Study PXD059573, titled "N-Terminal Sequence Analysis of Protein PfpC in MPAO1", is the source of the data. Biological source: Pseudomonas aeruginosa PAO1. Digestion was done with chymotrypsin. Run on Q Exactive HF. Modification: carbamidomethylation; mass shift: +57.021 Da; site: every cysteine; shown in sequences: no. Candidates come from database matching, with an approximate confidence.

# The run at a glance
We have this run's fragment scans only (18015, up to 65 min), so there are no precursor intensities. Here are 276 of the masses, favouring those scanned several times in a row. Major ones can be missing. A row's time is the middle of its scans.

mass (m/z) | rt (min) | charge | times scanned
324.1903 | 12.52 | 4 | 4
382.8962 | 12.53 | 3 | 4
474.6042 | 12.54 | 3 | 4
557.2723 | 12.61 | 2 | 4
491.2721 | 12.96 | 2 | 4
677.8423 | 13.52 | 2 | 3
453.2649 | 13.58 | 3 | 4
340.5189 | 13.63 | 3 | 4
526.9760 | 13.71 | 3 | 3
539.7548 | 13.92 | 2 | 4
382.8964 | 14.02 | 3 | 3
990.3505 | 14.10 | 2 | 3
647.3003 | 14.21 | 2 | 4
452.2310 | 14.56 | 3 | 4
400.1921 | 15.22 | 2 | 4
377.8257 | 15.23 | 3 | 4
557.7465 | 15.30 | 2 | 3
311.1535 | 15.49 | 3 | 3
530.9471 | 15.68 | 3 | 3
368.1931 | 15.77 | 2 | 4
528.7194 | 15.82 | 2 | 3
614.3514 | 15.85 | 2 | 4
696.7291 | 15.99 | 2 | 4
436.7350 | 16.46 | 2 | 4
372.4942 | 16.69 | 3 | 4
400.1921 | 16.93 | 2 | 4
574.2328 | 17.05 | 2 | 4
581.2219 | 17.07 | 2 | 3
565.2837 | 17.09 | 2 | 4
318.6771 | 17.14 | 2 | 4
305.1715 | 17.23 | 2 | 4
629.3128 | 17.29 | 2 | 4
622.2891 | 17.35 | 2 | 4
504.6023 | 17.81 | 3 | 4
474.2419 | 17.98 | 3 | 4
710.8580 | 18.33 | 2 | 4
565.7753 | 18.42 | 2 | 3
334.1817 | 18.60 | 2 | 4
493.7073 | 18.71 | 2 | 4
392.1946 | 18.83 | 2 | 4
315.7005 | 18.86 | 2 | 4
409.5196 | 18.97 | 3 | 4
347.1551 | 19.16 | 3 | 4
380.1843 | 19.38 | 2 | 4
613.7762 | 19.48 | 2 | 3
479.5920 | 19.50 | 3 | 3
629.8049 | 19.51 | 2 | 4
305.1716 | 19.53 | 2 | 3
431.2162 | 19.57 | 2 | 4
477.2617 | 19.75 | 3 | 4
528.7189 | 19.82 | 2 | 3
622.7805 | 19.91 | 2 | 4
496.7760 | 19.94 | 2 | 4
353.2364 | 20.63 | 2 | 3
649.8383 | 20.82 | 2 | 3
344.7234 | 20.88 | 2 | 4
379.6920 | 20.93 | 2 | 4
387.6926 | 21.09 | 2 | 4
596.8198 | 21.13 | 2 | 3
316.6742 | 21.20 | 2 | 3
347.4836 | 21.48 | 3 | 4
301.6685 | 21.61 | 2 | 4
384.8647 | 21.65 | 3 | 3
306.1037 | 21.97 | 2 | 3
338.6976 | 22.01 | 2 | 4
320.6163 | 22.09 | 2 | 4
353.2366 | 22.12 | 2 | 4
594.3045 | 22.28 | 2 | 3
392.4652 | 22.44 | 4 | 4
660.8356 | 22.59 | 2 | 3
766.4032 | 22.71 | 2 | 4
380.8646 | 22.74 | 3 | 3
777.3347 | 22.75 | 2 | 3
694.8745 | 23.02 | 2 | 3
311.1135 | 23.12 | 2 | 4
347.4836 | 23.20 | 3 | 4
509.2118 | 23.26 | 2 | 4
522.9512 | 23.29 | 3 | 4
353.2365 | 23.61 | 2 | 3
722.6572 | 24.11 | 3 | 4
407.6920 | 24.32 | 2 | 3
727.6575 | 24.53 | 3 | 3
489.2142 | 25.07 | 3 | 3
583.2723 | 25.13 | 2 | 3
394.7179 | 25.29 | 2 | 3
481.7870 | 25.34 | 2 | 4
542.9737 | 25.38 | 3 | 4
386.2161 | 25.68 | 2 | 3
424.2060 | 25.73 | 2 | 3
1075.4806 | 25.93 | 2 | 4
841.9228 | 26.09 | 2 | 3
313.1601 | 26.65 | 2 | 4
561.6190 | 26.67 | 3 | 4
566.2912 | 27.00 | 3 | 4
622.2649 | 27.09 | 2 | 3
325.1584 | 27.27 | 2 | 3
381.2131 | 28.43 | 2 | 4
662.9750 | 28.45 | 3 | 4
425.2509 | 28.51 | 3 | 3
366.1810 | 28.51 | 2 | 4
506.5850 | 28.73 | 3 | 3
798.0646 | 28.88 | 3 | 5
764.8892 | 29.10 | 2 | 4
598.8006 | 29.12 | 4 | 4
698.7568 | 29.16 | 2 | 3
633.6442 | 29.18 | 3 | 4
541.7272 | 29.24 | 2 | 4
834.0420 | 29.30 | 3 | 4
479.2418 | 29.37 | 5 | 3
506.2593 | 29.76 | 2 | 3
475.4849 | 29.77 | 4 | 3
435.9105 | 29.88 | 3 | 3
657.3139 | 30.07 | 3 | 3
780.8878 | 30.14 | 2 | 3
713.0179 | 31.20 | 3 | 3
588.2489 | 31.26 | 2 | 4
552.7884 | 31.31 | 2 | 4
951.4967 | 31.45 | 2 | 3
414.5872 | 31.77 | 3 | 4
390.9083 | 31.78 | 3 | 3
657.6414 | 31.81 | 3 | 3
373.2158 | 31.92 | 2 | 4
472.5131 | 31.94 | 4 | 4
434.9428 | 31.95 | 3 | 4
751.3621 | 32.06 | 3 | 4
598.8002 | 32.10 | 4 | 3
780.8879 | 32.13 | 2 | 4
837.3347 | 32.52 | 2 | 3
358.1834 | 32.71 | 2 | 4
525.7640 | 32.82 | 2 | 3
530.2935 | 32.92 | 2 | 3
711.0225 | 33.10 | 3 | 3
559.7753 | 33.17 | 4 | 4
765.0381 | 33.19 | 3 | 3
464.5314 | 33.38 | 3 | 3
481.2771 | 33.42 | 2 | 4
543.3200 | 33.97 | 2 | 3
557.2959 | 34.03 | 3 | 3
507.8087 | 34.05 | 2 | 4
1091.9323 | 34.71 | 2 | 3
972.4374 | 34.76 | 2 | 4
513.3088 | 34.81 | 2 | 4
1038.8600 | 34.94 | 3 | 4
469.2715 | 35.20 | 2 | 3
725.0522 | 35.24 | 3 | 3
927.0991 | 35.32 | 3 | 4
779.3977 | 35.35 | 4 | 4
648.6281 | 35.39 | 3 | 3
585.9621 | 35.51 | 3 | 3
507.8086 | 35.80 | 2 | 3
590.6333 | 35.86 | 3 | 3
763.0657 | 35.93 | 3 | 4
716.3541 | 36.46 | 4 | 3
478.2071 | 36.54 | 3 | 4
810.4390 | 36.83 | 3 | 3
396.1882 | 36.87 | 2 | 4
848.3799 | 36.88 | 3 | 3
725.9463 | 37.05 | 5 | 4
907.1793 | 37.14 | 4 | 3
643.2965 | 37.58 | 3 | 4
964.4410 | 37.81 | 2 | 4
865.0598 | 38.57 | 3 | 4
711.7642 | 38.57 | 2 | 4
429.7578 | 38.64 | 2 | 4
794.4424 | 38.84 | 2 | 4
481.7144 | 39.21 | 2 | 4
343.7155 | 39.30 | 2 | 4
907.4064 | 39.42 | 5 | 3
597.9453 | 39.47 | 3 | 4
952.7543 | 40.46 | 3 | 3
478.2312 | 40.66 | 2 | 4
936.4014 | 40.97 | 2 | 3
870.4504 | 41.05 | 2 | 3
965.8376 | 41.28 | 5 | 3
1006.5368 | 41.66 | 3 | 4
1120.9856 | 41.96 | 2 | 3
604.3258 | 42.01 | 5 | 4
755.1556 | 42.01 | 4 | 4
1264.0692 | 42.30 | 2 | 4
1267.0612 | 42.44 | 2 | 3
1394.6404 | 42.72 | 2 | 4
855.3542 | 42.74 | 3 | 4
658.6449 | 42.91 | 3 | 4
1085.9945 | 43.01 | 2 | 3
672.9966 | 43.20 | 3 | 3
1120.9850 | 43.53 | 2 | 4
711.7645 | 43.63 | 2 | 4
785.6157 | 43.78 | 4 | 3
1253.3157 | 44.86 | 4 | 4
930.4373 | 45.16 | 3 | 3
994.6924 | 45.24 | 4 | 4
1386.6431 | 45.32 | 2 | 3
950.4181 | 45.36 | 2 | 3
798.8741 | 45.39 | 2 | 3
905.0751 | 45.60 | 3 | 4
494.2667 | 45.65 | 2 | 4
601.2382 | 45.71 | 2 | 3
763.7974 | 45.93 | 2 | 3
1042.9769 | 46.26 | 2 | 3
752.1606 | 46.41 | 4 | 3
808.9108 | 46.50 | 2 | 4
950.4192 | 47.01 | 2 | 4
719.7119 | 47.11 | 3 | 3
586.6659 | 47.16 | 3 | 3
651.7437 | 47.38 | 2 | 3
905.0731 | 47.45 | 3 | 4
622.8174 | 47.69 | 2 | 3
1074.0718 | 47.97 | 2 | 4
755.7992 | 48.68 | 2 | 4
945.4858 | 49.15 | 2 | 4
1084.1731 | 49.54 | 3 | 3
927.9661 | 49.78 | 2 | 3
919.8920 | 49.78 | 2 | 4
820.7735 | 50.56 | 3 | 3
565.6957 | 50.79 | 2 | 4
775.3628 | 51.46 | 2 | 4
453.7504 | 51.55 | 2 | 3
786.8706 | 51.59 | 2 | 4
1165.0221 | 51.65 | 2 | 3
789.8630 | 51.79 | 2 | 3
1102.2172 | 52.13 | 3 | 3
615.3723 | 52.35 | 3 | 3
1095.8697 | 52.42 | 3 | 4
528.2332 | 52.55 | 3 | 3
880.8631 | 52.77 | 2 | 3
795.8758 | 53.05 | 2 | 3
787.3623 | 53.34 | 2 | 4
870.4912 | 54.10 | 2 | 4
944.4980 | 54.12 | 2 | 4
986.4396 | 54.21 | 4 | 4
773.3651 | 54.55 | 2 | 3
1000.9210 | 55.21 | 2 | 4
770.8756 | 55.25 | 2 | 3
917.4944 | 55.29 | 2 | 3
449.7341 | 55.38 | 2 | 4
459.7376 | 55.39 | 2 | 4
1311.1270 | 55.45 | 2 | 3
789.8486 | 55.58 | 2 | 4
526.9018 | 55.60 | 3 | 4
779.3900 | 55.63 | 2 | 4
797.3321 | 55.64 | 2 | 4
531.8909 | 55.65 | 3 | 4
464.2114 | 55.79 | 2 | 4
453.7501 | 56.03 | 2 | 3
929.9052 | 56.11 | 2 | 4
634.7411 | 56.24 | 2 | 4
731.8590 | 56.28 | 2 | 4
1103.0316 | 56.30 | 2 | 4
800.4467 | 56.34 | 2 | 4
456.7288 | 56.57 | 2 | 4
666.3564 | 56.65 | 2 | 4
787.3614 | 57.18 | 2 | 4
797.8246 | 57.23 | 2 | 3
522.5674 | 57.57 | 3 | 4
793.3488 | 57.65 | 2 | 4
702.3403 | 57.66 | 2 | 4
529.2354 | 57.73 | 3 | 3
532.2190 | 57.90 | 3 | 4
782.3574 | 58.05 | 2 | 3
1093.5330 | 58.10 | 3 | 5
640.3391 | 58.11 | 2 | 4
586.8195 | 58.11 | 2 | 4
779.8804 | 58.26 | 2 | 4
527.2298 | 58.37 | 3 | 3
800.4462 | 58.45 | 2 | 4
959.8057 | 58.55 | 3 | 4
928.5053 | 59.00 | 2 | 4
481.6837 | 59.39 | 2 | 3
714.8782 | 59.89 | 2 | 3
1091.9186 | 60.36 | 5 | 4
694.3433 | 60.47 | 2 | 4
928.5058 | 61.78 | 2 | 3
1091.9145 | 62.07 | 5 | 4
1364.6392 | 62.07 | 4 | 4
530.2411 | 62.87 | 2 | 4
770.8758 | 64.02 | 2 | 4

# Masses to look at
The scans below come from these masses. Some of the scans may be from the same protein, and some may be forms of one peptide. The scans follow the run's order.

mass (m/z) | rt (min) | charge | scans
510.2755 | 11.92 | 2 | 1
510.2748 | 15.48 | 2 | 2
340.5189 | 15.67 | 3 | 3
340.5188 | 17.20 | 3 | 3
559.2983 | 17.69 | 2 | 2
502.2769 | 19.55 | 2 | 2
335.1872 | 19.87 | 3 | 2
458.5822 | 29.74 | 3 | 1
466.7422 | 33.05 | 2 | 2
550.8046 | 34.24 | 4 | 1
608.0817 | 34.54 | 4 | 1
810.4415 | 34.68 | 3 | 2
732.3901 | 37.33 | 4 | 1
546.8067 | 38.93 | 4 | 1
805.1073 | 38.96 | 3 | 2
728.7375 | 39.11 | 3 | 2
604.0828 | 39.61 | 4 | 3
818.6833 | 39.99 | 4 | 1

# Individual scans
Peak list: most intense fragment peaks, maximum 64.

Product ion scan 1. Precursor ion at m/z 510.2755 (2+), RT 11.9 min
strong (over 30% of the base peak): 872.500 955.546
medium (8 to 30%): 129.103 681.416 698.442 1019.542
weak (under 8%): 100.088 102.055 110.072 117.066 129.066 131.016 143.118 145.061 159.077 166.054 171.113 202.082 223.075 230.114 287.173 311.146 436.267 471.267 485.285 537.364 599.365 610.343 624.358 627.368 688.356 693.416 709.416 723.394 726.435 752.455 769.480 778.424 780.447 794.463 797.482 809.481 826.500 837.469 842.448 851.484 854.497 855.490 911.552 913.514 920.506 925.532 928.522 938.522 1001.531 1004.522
Rank 1: SGGIRRVAGM(ox) (good, 90%)
From: Putative 2C-like protein phosphatase (PA4673.14, C6JW52)
Assigned peaks:
698.442  a7
1019.542  precursor
159.077  y2-CH4SO
780.447  b8-NH3
709.416  b7-NH3
769.480  a8
627.368  b6
854.497  b9
610.343  b6-NH3
837.469  b9-NH3
145.061  b2
826.500  a9
166.054  y1
223.075  y2
117.066  a2
202.082  b3
102.055  y1-CH4SO
797.482  b8
471.267  b5
230.114  y3-CH4SO
485.285  y5-CH4SO
688.356  y6-NH3
726.435  b7

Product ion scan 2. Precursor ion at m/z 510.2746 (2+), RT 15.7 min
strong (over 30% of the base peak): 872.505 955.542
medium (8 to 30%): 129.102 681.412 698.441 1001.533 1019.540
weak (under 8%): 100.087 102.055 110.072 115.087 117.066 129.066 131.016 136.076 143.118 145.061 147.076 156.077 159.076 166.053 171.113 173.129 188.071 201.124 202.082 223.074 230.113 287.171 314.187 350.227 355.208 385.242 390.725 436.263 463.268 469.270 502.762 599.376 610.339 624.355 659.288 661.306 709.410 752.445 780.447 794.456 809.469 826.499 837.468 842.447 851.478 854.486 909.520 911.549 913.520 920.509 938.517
Same precursor as scan 1, but 4 min later. The peaks in common include that scan's b2, b3, b9, y1 and y2.
Rank 1: SGGIRRVAGM(ox) (good, 85%)
From: Putative 2C-like protein phosphatase (PA4673.14, C6JW52)
Assigned peaks:
1019.540  precursor
159.076  y2-CH4SO
854.486  b9
780.447  b8-NH3
826.499  a9
610.339  b6-NH3
709.410  b7-NH3
145.061  b2
837.468  b9-NH3
223.074  y2
166.053  y1
314.187  b6²⁺
202.082  b3
117.066  a2
102.055  y1-CH4SO
355.208  b7-NH3²⁺
390.725  b8-NH3²⁺
230.113  y3-CH4SO

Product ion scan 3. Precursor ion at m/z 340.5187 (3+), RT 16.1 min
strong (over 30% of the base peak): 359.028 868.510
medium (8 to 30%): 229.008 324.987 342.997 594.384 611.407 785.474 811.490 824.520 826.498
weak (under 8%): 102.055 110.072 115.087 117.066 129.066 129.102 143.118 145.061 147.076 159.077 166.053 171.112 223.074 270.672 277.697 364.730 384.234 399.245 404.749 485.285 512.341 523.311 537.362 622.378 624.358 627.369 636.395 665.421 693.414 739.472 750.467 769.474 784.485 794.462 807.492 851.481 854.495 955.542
Rank 1: SGGIRRVAGM(ox) (tentative, 40%)
From: Putative 2C-like protein phosphatase (PA4673.14, C6JW52), if the peptide is right
Assigned peaks:
868.510  y9-CH4SO
826.498  a9
811.490  y8-CH4SO
159.077  y2-CH4SO
854.495  b9
117.066  a2
627.369  b6
145.061  b2
102.055  y1-CH4SO
166.053  y1
223.074  y2
399.245  b8²⁺
485.285  y5-CH4SO

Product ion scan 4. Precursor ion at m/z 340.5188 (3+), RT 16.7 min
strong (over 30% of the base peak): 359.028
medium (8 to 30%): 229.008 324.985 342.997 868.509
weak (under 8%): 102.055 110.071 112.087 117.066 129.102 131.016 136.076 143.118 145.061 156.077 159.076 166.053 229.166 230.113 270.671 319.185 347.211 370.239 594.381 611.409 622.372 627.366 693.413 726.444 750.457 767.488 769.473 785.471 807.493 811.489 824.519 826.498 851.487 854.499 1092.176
Rank 1: SGGIRRVAGM(ox) (tentative, 40%)
From: Putative 2C-like protein phosphatase (PA4673.14, C6JW52), if the peptide is right
Assigned peaks:
868.509  y9-CH4SO
826.498  a9
811.489  y8-CH4SO
159.076  y2-CH4SO
854.499  b9
117.066  a2
627.366  b6
145.061  b2
166.053  y1
319.185  precursor-CH4SO³⁺
726.444  b7
230.113  y3-CH4SO
102.055  y1-CH4SO
112.087  immonium R-NH3

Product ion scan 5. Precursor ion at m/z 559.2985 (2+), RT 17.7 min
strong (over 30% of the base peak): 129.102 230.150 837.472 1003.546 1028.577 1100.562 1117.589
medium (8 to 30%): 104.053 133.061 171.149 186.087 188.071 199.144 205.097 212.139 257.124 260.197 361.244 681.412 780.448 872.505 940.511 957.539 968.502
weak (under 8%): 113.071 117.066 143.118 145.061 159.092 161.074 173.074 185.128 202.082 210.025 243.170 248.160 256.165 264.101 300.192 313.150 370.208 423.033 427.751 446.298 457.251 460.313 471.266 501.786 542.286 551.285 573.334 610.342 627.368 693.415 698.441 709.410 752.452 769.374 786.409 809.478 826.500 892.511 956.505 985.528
Compared with scan 1, this peptide measures about 98.05 Da heavier. Shared peaks include that scan's b2, b3, b5 and b6. Shifted by that mass: scan 1's y1 to 264.101 (y2 here).
Rank 1: SGGIRRVAGMN (firm, 99%)
From: Putative 2C-like protein phosphatase (PA4673.14, C6JW52)
Assigned peaks:
1117.589  precursor
837.472  b9-NH3
957.539  a10
133.061  y1
104.053  immonium M
780.448  b8-NH3
968.502  b10-NH3
145.061  b2
627.368  b6
985.528  b10
610.342  b6-NH3
709.410  b7-NH3
202.082  b3
117.066  a2
427.751  b9²⁺
264.101  y2
956.505  y9-NH3
786.409  y7-NH3
471.266  b5

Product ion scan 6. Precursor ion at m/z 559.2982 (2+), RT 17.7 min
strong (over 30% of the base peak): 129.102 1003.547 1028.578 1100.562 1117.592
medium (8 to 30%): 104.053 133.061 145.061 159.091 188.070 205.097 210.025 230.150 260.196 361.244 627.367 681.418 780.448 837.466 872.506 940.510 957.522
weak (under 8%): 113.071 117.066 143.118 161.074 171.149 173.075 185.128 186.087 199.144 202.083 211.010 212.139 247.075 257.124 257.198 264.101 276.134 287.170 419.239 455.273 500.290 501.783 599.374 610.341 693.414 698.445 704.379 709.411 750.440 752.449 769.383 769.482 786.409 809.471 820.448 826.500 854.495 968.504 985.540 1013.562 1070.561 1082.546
Same precursor as scan 5 and at about the same time. The peaks in common include scan 5's b2, b3, b6, b10, y1 and y2.
Rank 1: SGGIRRVAGMN (firm, 99%)
From: Putative 2C-like protein phosphatase (PA4673.14, C6JW52)
Assigned peaks:
1117.592  precursor
837.466  b9-NH3
133.061  y1
104.053  immonium M
627.367  b6
780.448  b8-NH3
145.061  b2
985.540  b10
854.495  b9
968.504  b10-NH3
709.411  b7-NH3
610.341  b6-NH3
599.374  a6
117.066  a2
826.500  a9
202.083  b3
264.101  y2
786.409  y7-NH3
247.075  y2-NH3
419.239  b9-NH3²⁺

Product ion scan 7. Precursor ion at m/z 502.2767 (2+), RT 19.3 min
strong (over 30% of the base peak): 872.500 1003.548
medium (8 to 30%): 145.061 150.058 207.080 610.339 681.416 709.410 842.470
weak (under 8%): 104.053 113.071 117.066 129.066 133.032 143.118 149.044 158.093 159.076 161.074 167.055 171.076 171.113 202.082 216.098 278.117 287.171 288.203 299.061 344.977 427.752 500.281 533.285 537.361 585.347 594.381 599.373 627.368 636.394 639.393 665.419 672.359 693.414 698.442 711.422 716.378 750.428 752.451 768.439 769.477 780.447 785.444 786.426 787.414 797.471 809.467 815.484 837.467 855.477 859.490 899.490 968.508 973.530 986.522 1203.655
Relative to scan 2, this peptide measures about 16.00 Da lighter. The peaks in common include scan 2's b2 and b3. Shifted by that mass: that scan's y1 to 150.058, y2 to 207.080.
Rank 1: SGGIRRVAGM (firm, 99%)
From: Putative 2C-like protein phosphatase (PA4673.14, C6JW52)
Assigned peaks:
1003.548  precursor
150.058  y1
207.080  y2
842.470  y8-NH3
709.410  b7-NH3
145.061  b2
610.339  b6-NH3
627.368  b6
780.447  b8-NH3
837.467  b9-NH3
899.490  y9-NH3
104.053  immonium M
672.359  y6-NH3
117.066  a2
202.082  b3
769.477  a8
533.285  y5
278.117  y3
599.373  a6
427.752  b9²⁺
785.444  y7-NH3
797.471  b8
859.490  y8

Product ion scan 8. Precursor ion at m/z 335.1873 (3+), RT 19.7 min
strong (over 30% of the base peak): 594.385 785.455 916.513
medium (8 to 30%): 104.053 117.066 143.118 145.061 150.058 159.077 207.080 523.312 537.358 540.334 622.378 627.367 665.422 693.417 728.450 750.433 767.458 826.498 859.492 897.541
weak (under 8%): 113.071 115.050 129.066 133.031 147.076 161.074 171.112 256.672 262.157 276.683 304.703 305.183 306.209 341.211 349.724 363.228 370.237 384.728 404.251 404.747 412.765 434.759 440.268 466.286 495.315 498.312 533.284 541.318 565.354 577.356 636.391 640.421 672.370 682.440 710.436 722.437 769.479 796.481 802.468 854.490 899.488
The same neutral mass as scan 7, in a different charge state and at about the same time. Shared peaks include scan 7's b2, b6, y1, y2, y5 and y8.
Rank 1: SGGIRRVAGM (firm, 99%)
From: Putative 2C-like protein phosphatase (PA4673.14, C6JW52)
Assigned peaks:
916.513  y9
150.058  y1
826.498  a9
859.492  y8
207.080  y2
104.053  immonium M
117.066  a2
627.367  b6
143.118  internal GI-CO
145.061  b2
854.490  b9
899.488  y9-NH3
533.284  y5
802.468  y7
171.112  internal GI
115.050  internal GG
305.183  b6-H2O²⁺
129.066  internal AG

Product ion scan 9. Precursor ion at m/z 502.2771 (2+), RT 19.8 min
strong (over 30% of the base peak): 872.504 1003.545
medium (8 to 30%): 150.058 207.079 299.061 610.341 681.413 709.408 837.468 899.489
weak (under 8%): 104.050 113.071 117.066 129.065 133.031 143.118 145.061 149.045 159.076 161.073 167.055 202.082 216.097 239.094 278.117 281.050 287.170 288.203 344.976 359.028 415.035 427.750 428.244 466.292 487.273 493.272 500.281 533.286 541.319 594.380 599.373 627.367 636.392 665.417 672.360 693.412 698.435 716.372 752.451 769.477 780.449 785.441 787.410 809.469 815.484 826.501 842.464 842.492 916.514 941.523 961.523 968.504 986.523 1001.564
The same neutral mass as scan 8, in a different charge state and at about the same time. Shared peaks include that scan's b2, b6, y1, y2, y5 and y9.
Rank 1: SGGIRRVAGM (firm, 99%)
From: Putative 2C-like protein phosphatase (PA4673.14, C6JW52)
Assigned peaks:
1003.545  precursor
150.058  y1
207.079  y2
709.408  b7-NH3
837.468  b9-NH3
610.341  b6-NH3
899.489  y9-NH3
145.061  b2
627.367  b6
842.464  y8-NH3
672.360  y6-NH3
780.449  b8-NH3
117.066  a2
202.082  b3
533.286  y5
427.750  b9²⁺
599.373  a6
785.441  y7-NH3
916.514  y9
278.117  y3
493.272  precursor-H2O²⁺

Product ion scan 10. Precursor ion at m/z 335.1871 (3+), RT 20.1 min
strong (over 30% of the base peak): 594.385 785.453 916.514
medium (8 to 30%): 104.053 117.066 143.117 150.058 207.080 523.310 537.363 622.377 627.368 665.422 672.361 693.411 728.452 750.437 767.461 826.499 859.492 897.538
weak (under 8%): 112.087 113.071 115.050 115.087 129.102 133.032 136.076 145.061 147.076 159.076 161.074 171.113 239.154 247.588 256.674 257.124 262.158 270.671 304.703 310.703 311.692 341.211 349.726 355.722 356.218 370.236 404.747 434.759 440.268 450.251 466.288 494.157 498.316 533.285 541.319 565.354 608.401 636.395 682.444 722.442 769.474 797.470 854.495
Same neutral mass as scan 9, at another charge and at about the same time. Shared peaks include that scan's b2, b6, y1, y2, y5 and y9.
Rank 1: SGGIRRVAGM (firm, 99%)
From: Putative 2C-like protein phosphatase (PA4673.14, C6JW52)
Assigned peaks:
916.514  y9
150.058  y1
826.499  a9
859.492  y8
207.080  y2
104.053  immonium M
117.066  a2
143.117  internal GI-CO
672.361  y6-NH3
627.368  b6
769.474  a8
145.061  b2
854.495  b9
533.285  y5
171.113  internal GI
797.470  b8
115.050  internal GG
112.087  immonium R-NH3
450.251  y9-NH3²⁺

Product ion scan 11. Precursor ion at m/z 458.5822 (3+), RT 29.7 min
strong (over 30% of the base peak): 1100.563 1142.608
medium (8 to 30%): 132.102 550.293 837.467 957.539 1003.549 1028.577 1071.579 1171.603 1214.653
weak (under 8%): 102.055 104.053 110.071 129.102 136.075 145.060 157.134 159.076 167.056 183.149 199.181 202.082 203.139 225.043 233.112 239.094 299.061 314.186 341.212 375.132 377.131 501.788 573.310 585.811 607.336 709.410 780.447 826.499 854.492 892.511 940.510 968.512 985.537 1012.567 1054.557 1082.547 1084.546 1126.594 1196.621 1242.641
Against scan 5, the neutral mass is about 256.14 Da heavier. The peaks in common include that scan's b2, b3 and b10.
Rank 1: SGGIRRVAGMN(deam)AAL (tentative, 50%)
From: Putative 2C-like protein phosphatase (PA4673.14, C6JW52), if the peptide is right
Assigned peaks:
1100.563  b11
132.102  y1
1171.603  b12
957.539  a10
837.467  b9-NH3
985.537  b10
203.139  y2
854.492  b9
104.053  immonium M
1082.547  b11-H2O
968.512  b10-NH3
1242.641  b13
780.447  b8-NH3
709.410  b7-NH3
314.186  b6²⁺
145.060  b2
375.132  internal AGMN(deam)
826.499  a9
202.082  b3

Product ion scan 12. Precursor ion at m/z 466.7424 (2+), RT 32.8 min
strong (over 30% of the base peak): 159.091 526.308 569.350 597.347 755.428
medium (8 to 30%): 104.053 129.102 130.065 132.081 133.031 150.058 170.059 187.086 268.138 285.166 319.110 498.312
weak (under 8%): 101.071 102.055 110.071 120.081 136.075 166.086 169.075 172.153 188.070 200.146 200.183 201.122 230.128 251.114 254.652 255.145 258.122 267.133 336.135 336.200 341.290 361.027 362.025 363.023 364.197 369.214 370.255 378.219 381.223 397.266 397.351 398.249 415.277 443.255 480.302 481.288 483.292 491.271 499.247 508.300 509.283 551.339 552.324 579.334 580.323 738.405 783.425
Rank 1: QRIQAWM (firm, 99%)
From: Putative 2C-like protein phosphatase (PA4673.14, C6JW52)
Assigned peaks:
159.091  immonium W
569.350  a5
597.347  b5
755.428  a6
526.308  b4
150.058  y1
268.138  b2-NH3
498.312  a4
104.053  immonium M
285.166  b2
398.249  b3
783.425  b6
509.283  b4-NH3
580.323  b5-NH3
381.223  b3-NH3
230.128  internal AW-CO
258.122  internal AW
101.071  a1
254.652  b4-H2O²⁺
370.255  a3
508.300  b4-H2O
336.135  y2
579.334  b5-H2O
255.145  b4-NH3²⁺

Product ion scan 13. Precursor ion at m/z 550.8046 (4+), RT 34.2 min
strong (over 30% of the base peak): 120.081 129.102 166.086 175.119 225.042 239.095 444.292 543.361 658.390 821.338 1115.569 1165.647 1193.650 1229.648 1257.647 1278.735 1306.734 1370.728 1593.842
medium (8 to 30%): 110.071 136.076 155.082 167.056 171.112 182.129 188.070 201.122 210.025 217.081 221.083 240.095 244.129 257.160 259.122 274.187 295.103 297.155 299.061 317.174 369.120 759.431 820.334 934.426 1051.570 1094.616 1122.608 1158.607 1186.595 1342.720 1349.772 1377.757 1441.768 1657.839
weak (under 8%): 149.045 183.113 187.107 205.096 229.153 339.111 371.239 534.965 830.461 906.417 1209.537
Rank 1: SGGIRRVAGM(ox)NAALATDVGIVR (good, 90%)
From: Putative 2C-like protein phosphatase (PA4673.14, C6JW52)
Assigned peaks:
444.292  y4
1257.647  b13
1115.569  b11
543.361  y5
1306.734  b14-CH4SO
1229.648  a13
1193.650  b13-CH4SO
1593.842  b17-CH4SO
1370.728  b14
658.390  y6
175.119  y1
759.431  y7
1657.839  b17
1051.570  b11-CH4SO
1122.608  b12-CH4SO
1441.768  b15
257.160  y2-NH3
274.187  y2
297.155  b4-H2O

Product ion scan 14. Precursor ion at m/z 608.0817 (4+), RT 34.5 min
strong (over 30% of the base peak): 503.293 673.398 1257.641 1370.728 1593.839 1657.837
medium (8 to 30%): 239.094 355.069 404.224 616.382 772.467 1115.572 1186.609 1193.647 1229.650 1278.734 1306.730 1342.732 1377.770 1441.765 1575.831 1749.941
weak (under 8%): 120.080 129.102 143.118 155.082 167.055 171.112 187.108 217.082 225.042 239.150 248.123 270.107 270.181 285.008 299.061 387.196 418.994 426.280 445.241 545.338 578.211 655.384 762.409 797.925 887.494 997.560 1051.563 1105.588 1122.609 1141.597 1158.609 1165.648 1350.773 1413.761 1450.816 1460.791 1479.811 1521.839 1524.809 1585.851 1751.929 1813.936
Compared with scan 13, the neutral mass is about 229.11 Da heavier. Recurring here: scan 13's b11, b13, b14, b15 and b17. Shifted by that mass: that scan's y1 to 404.224 (y3 here), y2 to 503.293 (y4 here), y4 to 673.398 (y6 here), y5 to 772.467 (y7 here), y6 to 887.494 (y8 here).
Rank 1: SGGIRRVAGM(ox)NAALATDVGIVRTQ (firm, 99%)
From: Putative 2C-like protein phosphatase (PA4673.14, C6JW52)
Assigned peaks:
1593.839  b17-CH4SO
673.398  y6
1657.837  b17
1257.641  b13
1370.728  b14
503.293  y4
1115.572  b11
1342.732  a14
1306.730  b14-CH4SO
1441.765  b15
1193.647  b13-CH4SO
616.382  y5
1186.609  b12
1229.650  a13
772.467  y7
1377.770  b15-CH4SO
1749.941  b19-CH4SO
404.224  y3
143.118  internal GI-CO
1813.936  b19
1524.809  b16-H2O
1158.609  a12
1122.609  b12-CH4SO
887.494  y8
248.123  y2
217.082  internal TD
387.196  y3-NH3
171.112  internal GI
426.280  internal GIVR
655.384  y6-H2O
270.181  internal VGI

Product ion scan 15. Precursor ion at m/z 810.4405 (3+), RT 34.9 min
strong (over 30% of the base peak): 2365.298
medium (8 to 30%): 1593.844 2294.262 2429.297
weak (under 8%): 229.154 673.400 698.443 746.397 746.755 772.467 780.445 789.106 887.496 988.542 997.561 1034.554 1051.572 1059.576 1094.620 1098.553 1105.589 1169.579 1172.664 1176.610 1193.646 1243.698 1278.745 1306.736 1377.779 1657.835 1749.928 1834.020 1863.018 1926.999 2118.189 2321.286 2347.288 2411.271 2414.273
The same neutral mass as scan 14, at another charge and at about the same time. Recurring here: scan 14's b17, y6, y7 and y8.
Rank 1: SGGIRRVAGM(ox)NAALATDVGIVRTQ (good, 90%)
From: Putative 2C-like protein phosphatase (PA4673.14, C6JW52)
Assigned peaks:
2429.297  precursor
1593.844  b17-CH4SO
772.467  y7
1059.576  y10
789.106  precursor-CH4SO³⁺
1657.835  b17
988.542  y9
673.400  y6
1749.928  b19-CH4SO
1193.646  b13-CH4SO
1306.736  b14-CH4SO
887.496  y8
1051.572  b11-CH4SO
1172.664  y11
1169.579  b12-NH3
1243.698  y12
2118.189  b22-CH4SO
1098.553  b11-NH3
1377.779  b15-CH4SO
1863.018  b20-CH4SO
780.445  b8-NH3
1926.999  b20

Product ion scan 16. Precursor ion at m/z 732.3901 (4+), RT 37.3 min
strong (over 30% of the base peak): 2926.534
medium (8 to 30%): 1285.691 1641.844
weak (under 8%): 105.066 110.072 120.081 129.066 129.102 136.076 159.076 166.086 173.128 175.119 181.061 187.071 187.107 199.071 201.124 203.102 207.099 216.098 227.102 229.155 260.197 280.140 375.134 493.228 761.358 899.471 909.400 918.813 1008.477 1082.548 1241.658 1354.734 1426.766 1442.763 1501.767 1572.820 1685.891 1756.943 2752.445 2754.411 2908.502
Rank 1: SGGIRRVAGMNAALATDVGIVRTQNQDR (good, 90%)
From: Putative 2C-like protein phosphatase (PA4673.14, C6JW52)
Assigned peaks:
2926.534  precursor
1641.844  b17
1285.691  y11
2752.445  b27
175.119  y1
1685.891  y15
1572.820  y14
1756.943  y16
1241.658  b13
1501.767  y13
1354.734  b14
899.471  b19²⁺
1082.548  b11-NH3
761.358  y6

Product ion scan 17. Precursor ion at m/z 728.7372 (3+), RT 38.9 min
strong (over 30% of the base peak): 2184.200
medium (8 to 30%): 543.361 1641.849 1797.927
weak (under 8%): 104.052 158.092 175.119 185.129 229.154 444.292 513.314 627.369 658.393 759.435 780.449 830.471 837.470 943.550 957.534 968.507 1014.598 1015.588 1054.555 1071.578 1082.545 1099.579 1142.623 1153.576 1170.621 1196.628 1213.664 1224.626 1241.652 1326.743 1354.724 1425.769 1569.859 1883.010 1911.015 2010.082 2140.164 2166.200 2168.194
Compared with scan 13, this peptide measures about 16.00 Da lighter. The peaks in common include scan 13's y1, y4, y5, y6 and y7. Shifted by that mass: that scan's b11 to 1099.579, b13 to 1241.652, b14 to 1354.724, b15 to 1425.769, b17 to 1641.849.
Rank 1: SGGIRRVAGMNAALATDVGIVR (firm, 99%)
From: Putative 2C-like protein phosphatase (PA4673.14, C6JW52)
Assigned peaks:
2184.200  precursor
1641.849  b17
543.361  y5
1797.927  b19
830.471  y8
175.119  y1
1153.576  b12-NH3
1142.623  a12
1082.545  b11-NH3
759.435  y7
943.550  y9
1213.664  a13
1911.015  b20
1241.652  b13
1354.724  b14
1326.743  a14
1014.598  y10
1099.579  b11
1170.621  b12
1224.626  b13-NH3
444.292  y4
837.470  b9-NH3
968.507  b10-NH3
1425.769  b15
627.369  b6
658.393  y6
104.052  immonium M
780.449  b8-NH3
158.092  y1-NH3
2010.082  b21
1071.578  a11
185.129  internal AL

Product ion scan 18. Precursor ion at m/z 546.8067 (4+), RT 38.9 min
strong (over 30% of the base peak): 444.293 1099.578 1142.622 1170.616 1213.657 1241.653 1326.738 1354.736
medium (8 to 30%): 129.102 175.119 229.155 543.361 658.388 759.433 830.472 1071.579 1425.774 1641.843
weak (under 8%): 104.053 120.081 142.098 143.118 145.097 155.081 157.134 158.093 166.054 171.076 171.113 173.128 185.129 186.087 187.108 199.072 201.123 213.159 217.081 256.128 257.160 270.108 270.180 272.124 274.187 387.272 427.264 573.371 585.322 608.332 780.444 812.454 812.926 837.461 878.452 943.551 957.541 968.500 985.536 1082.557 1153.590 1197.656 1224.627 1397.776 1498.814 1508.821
The same neutral mass as scan 17, at another charge and at about the same time. Recurring here: that scan's b17, y1, y4, y5, y6, y7, y8 and y9.
Rank 1: SGGIRRVAGMNAALATDVGIVR (firm, 99%)
From: Putative 2C-like protein phosphatase (PA4673.14, C6JW52)
Assigned peaks:
1241.653  b13
1213.657  a13
1142.622  a12
1170.616  b12
1354.736  b14
444.293  y4
1099.578  b11
1326.738  a14
1641.843  b17
543.361  y5
759.433  y7
658.388  y6
175.119  y1
1425.774  b15
830.472  y8
1071.579  a11
1153.590  b12-NH3
257.160  y2-NH3
985.536  b10
1397.776  a15
1082.557  b11-NH3
387.272  y3
158.093  y1-NH3
1224.627  b13-NH3
274.187  y2
217.081  internal TD
943.551  y9
157.134  internal AL-CO
186.087  internal NA
143.118  internal GI-CO
427.264  y4-NH3
957.541  a10
185.129  internal AL
171.113  internal GI
272.124  internal DVG
199.072  internal TD-H2O
968.500  b10-NH3
270.180  internal VGI
1508.821  b16-H2O
837.461  b9-NH3
104.053  immonium M
780.444  b8-NH3
213.159  internal IV

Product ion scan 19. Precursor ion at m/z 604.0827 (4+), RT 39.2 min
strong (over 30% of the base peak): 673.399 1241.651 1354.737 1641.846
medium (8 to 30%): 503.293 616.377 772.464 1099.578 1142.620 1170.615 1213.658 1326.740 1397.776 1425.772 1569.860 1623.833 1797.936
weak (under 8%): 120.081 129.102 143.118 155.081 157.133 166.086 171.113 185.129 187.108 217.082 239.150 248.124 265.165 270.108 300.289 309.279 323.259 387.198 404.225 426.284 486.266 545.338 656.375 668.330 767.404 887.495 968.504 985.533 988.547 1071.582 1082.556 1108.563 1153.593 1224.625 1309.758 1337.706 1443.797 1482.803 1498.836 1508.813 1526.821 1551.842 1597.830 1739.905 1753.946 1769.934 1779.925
Against scan 14, the neutral mass is about 16.00 Da lighter. Shared peaks include scan 14's y2, y3, y4, y5, y6, y7 and y8. Moved by the same mass: scan 14's b11 to 1099.578, b12 to 1170.615, b13 to 1241.651, b14 to 1354.737, b15 to 1425.772.
Rank 1: SGGIRRVAGMNAALATDVGIVRTQ (firm, 99%)
From: Putative 2C-like protein phosphatase (PA4673.14, C6JW52)
Assigned peaks:
1641.846  b17
1241.651  b13
673.399  y6
1354.737  b14
1326.740  a14
1213.658  a13
1170.615  b12
503.293  y4
1425.772  b15
1797.936  b19
1142.620  a12
1099.578  b11
772.464  y7
616.377  y5
1397.776  a15
1623.833  b17-H2O
1508.813  b16-H2O
1153.593  b12-NH3
404.225  y3
1224.625  b13-NH3
1526.821  b16
887.495  y8
143.118  internal GI-CO
248.124  y2
1082.556  b11-NH3
387.198  y3-NH3
988.547  y9
217.082  internal TD
1071.582  a11
426.284  internal GIVR
185.129  internal AL
656.375  y6-NH3
171.113  internal GI
1779.925  b19-H2O
1769.934  y18-NH3
1337.706  b14-NH3
157.133  internal AL-CO
486.266  y4-NH3
985.533  b10
968.504  b10-NH3

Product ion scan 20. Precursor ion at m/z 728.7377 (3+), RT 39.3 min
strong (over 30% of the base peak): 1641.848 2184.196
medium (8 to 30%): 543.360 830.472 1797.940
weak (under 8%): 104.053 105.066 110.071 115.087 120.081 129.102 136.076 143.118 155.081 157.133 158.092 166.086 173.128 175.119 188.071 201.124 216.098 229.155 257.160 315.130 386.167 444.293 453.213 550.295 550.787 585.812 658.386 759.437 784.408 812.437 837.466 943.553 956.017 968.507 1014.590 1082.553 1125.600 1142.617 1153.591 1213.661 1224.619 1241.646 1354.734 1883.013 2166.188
Same precursor as scan 17 and at about the same time. Recurring here: scan 17's y1, y4, y5, y6, y7, y8, y9 and y10.
Rank 1: SGGIRRVAGMNAALATDVGIVR (firm, 99%)
From: Putative 2C-like protein phosphatase (PA4673.14, C6JW52)
Assigned peaks:
2184.196  precursor
1641.848  b17
1797.940  b19
543.360  y5
830.472  y8
175.119  y1
1082.553  b11-NH3
943.553  y9
1241.646  b13
759.437  y7
1153.591  b12-NH3
1354.734  b14
1213.661  a13
968.507  b10-NH3
1224.619  b13-NH3
257.160  y2-NH3
158.092  y1-NH3
585.812  b12²⁺
104.053  immonium M
1014.590  y10
837.466  b9-NH3
658.386  y6
444.293  y4
550.295  b11²⁺
956.017  b20²⁺

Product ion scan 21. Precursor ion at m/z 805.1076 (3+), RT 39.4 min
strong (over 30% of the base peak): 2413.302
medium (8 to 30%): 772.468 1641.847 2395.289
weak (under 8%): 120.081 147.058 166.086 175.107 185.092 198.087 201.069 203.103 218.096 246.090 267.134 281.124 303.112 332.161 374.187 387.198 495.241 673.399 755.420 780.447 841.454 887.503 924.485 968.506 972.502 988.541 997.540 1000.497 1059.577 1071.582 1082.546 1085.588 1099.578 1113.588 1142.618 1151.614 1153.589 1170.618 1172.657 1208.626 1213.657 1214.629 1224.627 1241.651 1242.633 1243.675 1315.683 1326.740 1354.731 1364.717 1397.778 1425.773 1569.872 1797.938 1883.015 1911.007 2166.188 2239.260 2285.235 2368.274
The same neutral mass as scan 19, in a different charge state and at about the same time. The peaks in common include scan 19's b13, b14, b15, b17, b19, y6, y7 and y9.
Rank 1: SGGIRRVAGMNAALATDVGIVRTQ (good, 90%)
From: Putative 2C-like protein phosphatase (PA4673.14, C6JW52)
Assigned peaks:
2413.302  precursor
1641.847  b17
772.468  y7
1797.938  b19
1059.577  y10
1153.589  b12-NH3
1241.651  b13
303.112  internal GMN
988.541  y9
1883.015  a20
1142.618  a12
673.399  y6
1213.657  a13
1224.627  b13-NH3
1354.731  b14
1326.740  a14
1082.546  b11-NH3
2166.188  b22
1099.578  b11
1172.657  y11
1425.773  b15
1170.618  b12
1397.778  a15
1911.007  b20
780.447  b8-NH3
968.506  b10-NH3
387.198  y3-NH3
1071.582  a11

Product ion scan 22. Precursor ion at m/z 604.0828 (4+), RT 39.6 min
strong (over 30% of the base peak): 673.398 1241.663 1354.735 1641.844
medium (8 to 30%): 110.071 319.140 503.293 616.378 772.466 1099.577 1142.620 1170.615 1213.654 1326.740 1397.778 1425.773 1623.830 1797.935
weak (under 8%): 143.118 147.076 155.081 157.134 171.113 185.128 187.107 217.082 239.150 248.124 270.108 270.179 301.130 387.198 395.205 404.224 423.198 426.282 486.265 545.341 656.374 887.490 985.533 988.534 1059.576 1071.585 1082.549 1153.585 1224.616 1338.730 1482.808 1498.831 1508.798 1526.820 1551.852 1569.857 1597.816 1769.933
Same precursor as scan 19 and at about the same time. Recurring here: scan 19's y2, y3, y4, y5, y6, y7, y8 and y9.
Rank 1: SGGIRRVAGMNAALATDVGIVRTQ (firm, 99%)
From: Putative 2C-like protein phosphatase (PA4673.14, C6JW52)
Assigned peaks:
1641.844  b17
673.398  y6
1354.735  b14
1170.615  b12
1326.740  a14
503.293  y4
1425.773  b15
1797.935  b19
1142.620  a12
1099.577  b11
1397.778  a15
1623.830  b17-H2O
772.466  y7
616.378  y5
1508.798  b16-H2O
404.224  y3
1153.585  b12-NH3
887.490  y8
1224.616  b13-NH3
1526.820  b16
143.118  internal GI-CO
248.124  y2
1498.831  a16
1082.549  b11-NH3
387.198  y3-NH3
217.082  internal TD
988.534  y9
656.374  y6-NH3
426.282  internal GIVR
185.128  internal AL
171.113  internal GI
1769.933  y18-NH3
1071.585  a11
985.533  b10
147.076  y1
270.179  internal VGI
157.134  internal AL-CO
1059.576  y10
486.265  y4-NH3

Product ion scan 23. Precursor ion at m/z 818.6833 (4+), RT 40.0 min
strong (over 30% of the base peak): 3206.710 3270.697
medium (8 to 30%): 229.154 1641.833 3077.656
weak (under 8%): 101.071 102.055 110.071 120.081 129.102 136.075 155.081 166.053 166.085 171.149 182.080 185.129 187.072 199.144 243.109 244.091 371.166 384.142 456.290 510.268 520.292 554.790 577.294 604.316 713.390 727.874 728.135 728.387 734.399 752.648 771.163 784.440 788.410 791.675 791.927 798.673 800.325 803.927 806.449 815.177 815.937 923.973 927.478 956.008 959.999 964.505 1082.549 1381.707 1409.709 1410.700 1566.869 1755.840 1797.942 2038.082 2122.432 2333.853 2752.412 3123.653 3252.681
Against scan 16, this peptide measures about 345.17 Da heavier. Shared peaks include that scan's b17 and b27. Shifted by that mass: scan 16's y1 to 520.292 (y4 here).
Rank 1: SGGIRRVAGMNAALATDVGIVRTQNQDRVVM(ox) (tentative, 60%)
From: Putative 2C-like protein phosphatase (PA4673.14, C6JW52), if the peptide is right
Assigned peaks:
1641.833  b17
2752.412  b27
1566.869  y14-CH4SO
1082.549  b11-NH3
1797.942  b19
815.937  y14²⁺
956.008  b20²⁺
577.294  b12-NH3²⁺
166.053  y1
923.973  y16²⁺
713.390  b15²⁺
102.055  y1-CH4SO
456.290  y4-CH4SO
520.292  y4
101.071  immonium Q

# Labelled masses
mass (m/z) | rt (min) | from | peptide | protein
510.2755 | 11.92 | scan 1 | SGGIRRVAGM(ox) | Putative 2C-like protein phosphatase (C6JW52)
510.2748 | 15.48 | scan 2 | SGGIRRVAGM(ox) | Putative 2C-like protein phosphatase (C6JW52)
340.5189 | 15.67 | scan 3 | SGGIRRVAGM(ox) (only a guess) | Putative 2C-like protein phosphatase (C6JW52), if the peptide is right
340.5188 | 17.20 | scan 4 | SGGIRRVAGM(ox) (only a guess) | Putative 2C-like protein phosphatase (C6JW52), if the peptide is right
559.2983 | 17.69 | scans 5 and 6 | SGGIRRVAGMN | Putative 2C-like protein phosphatase (C6JW52)
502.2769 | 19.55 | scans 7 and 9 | SGGIRRVAGM | Putative 2C-like protein phosphatase (C6JW52)
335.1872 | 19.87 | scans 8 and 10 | SGGIRRVAGM | Putative 2C-like protein phosphatase (C6JW52)
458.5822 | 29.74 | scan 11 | SGGIRRVAGMN(deam)AAL (uncertain) | Putative 2C-like protein phosphatase (C6JW52), if the peptide is right
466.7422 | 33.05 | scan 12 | QRIQAWM | Putative 2C-like protein phosphatase (C6JW52)
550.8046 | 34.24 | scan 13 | SGGIRRVAGM(ox)NAALATDVGIVR | Putative 2C-like protein phosphatase (C6JW52)
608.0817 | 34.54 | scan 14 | SGGIRRVAGM(ox)NAALATDVGIVRTQ | Putative 2C-like protein phosphatase (C6JW52)
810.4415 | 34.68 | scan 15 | SGGIRRVAGM(ox)NAALATDVGIVRTQ | Putative 2C-like protein phosphatase (C6JW52)
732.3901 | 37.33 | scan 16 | SGGIRRVAGMNAALATDVGIVRTQNQDR | Putative 2C-like protein phosphatase (C6JW52)
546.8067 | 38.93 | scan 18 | SGGIRRVAGMNAALATDVGIVR | Putative 2C-like protein phosphatase (C6JW52)
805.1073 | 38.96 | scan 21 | SGGIRRVAGMNAALATDVGIVRTQ | Putative 2C-like protein phosphatase (C6JW52)
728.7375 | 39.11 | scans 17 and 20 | SGGIRRVAGMNAALATDVGIVR | Putative 2C-like protein phosphatase (C6JW52)
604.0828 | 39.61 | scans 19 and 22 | SGGIRRVAGMNAALATDVGIVRTQ | Putative 2C-like protein phosphatase (C6JW52)
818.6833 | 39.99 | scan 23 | SGGIRRVAGMNAALATDVGIVRTQNQDRVVM(ox) (uncertain) | Putative 2C-like protein phosphatase (C6JW52), if the peptide is right

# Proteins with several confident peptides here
- Scans 1, 2, 5, 6, 7, 8, 9, 10, 12, 13, 14, 15, 16, 17, 18, 19, 20, 21 and 22: 6 peptides of Putative 2C-like protein phosphatase (PA4673.14, C6JW52). These scans cover residues 12-18 and 24-51 of its 365 residues. Scans 3, 4, 11 and 23 may belong here too.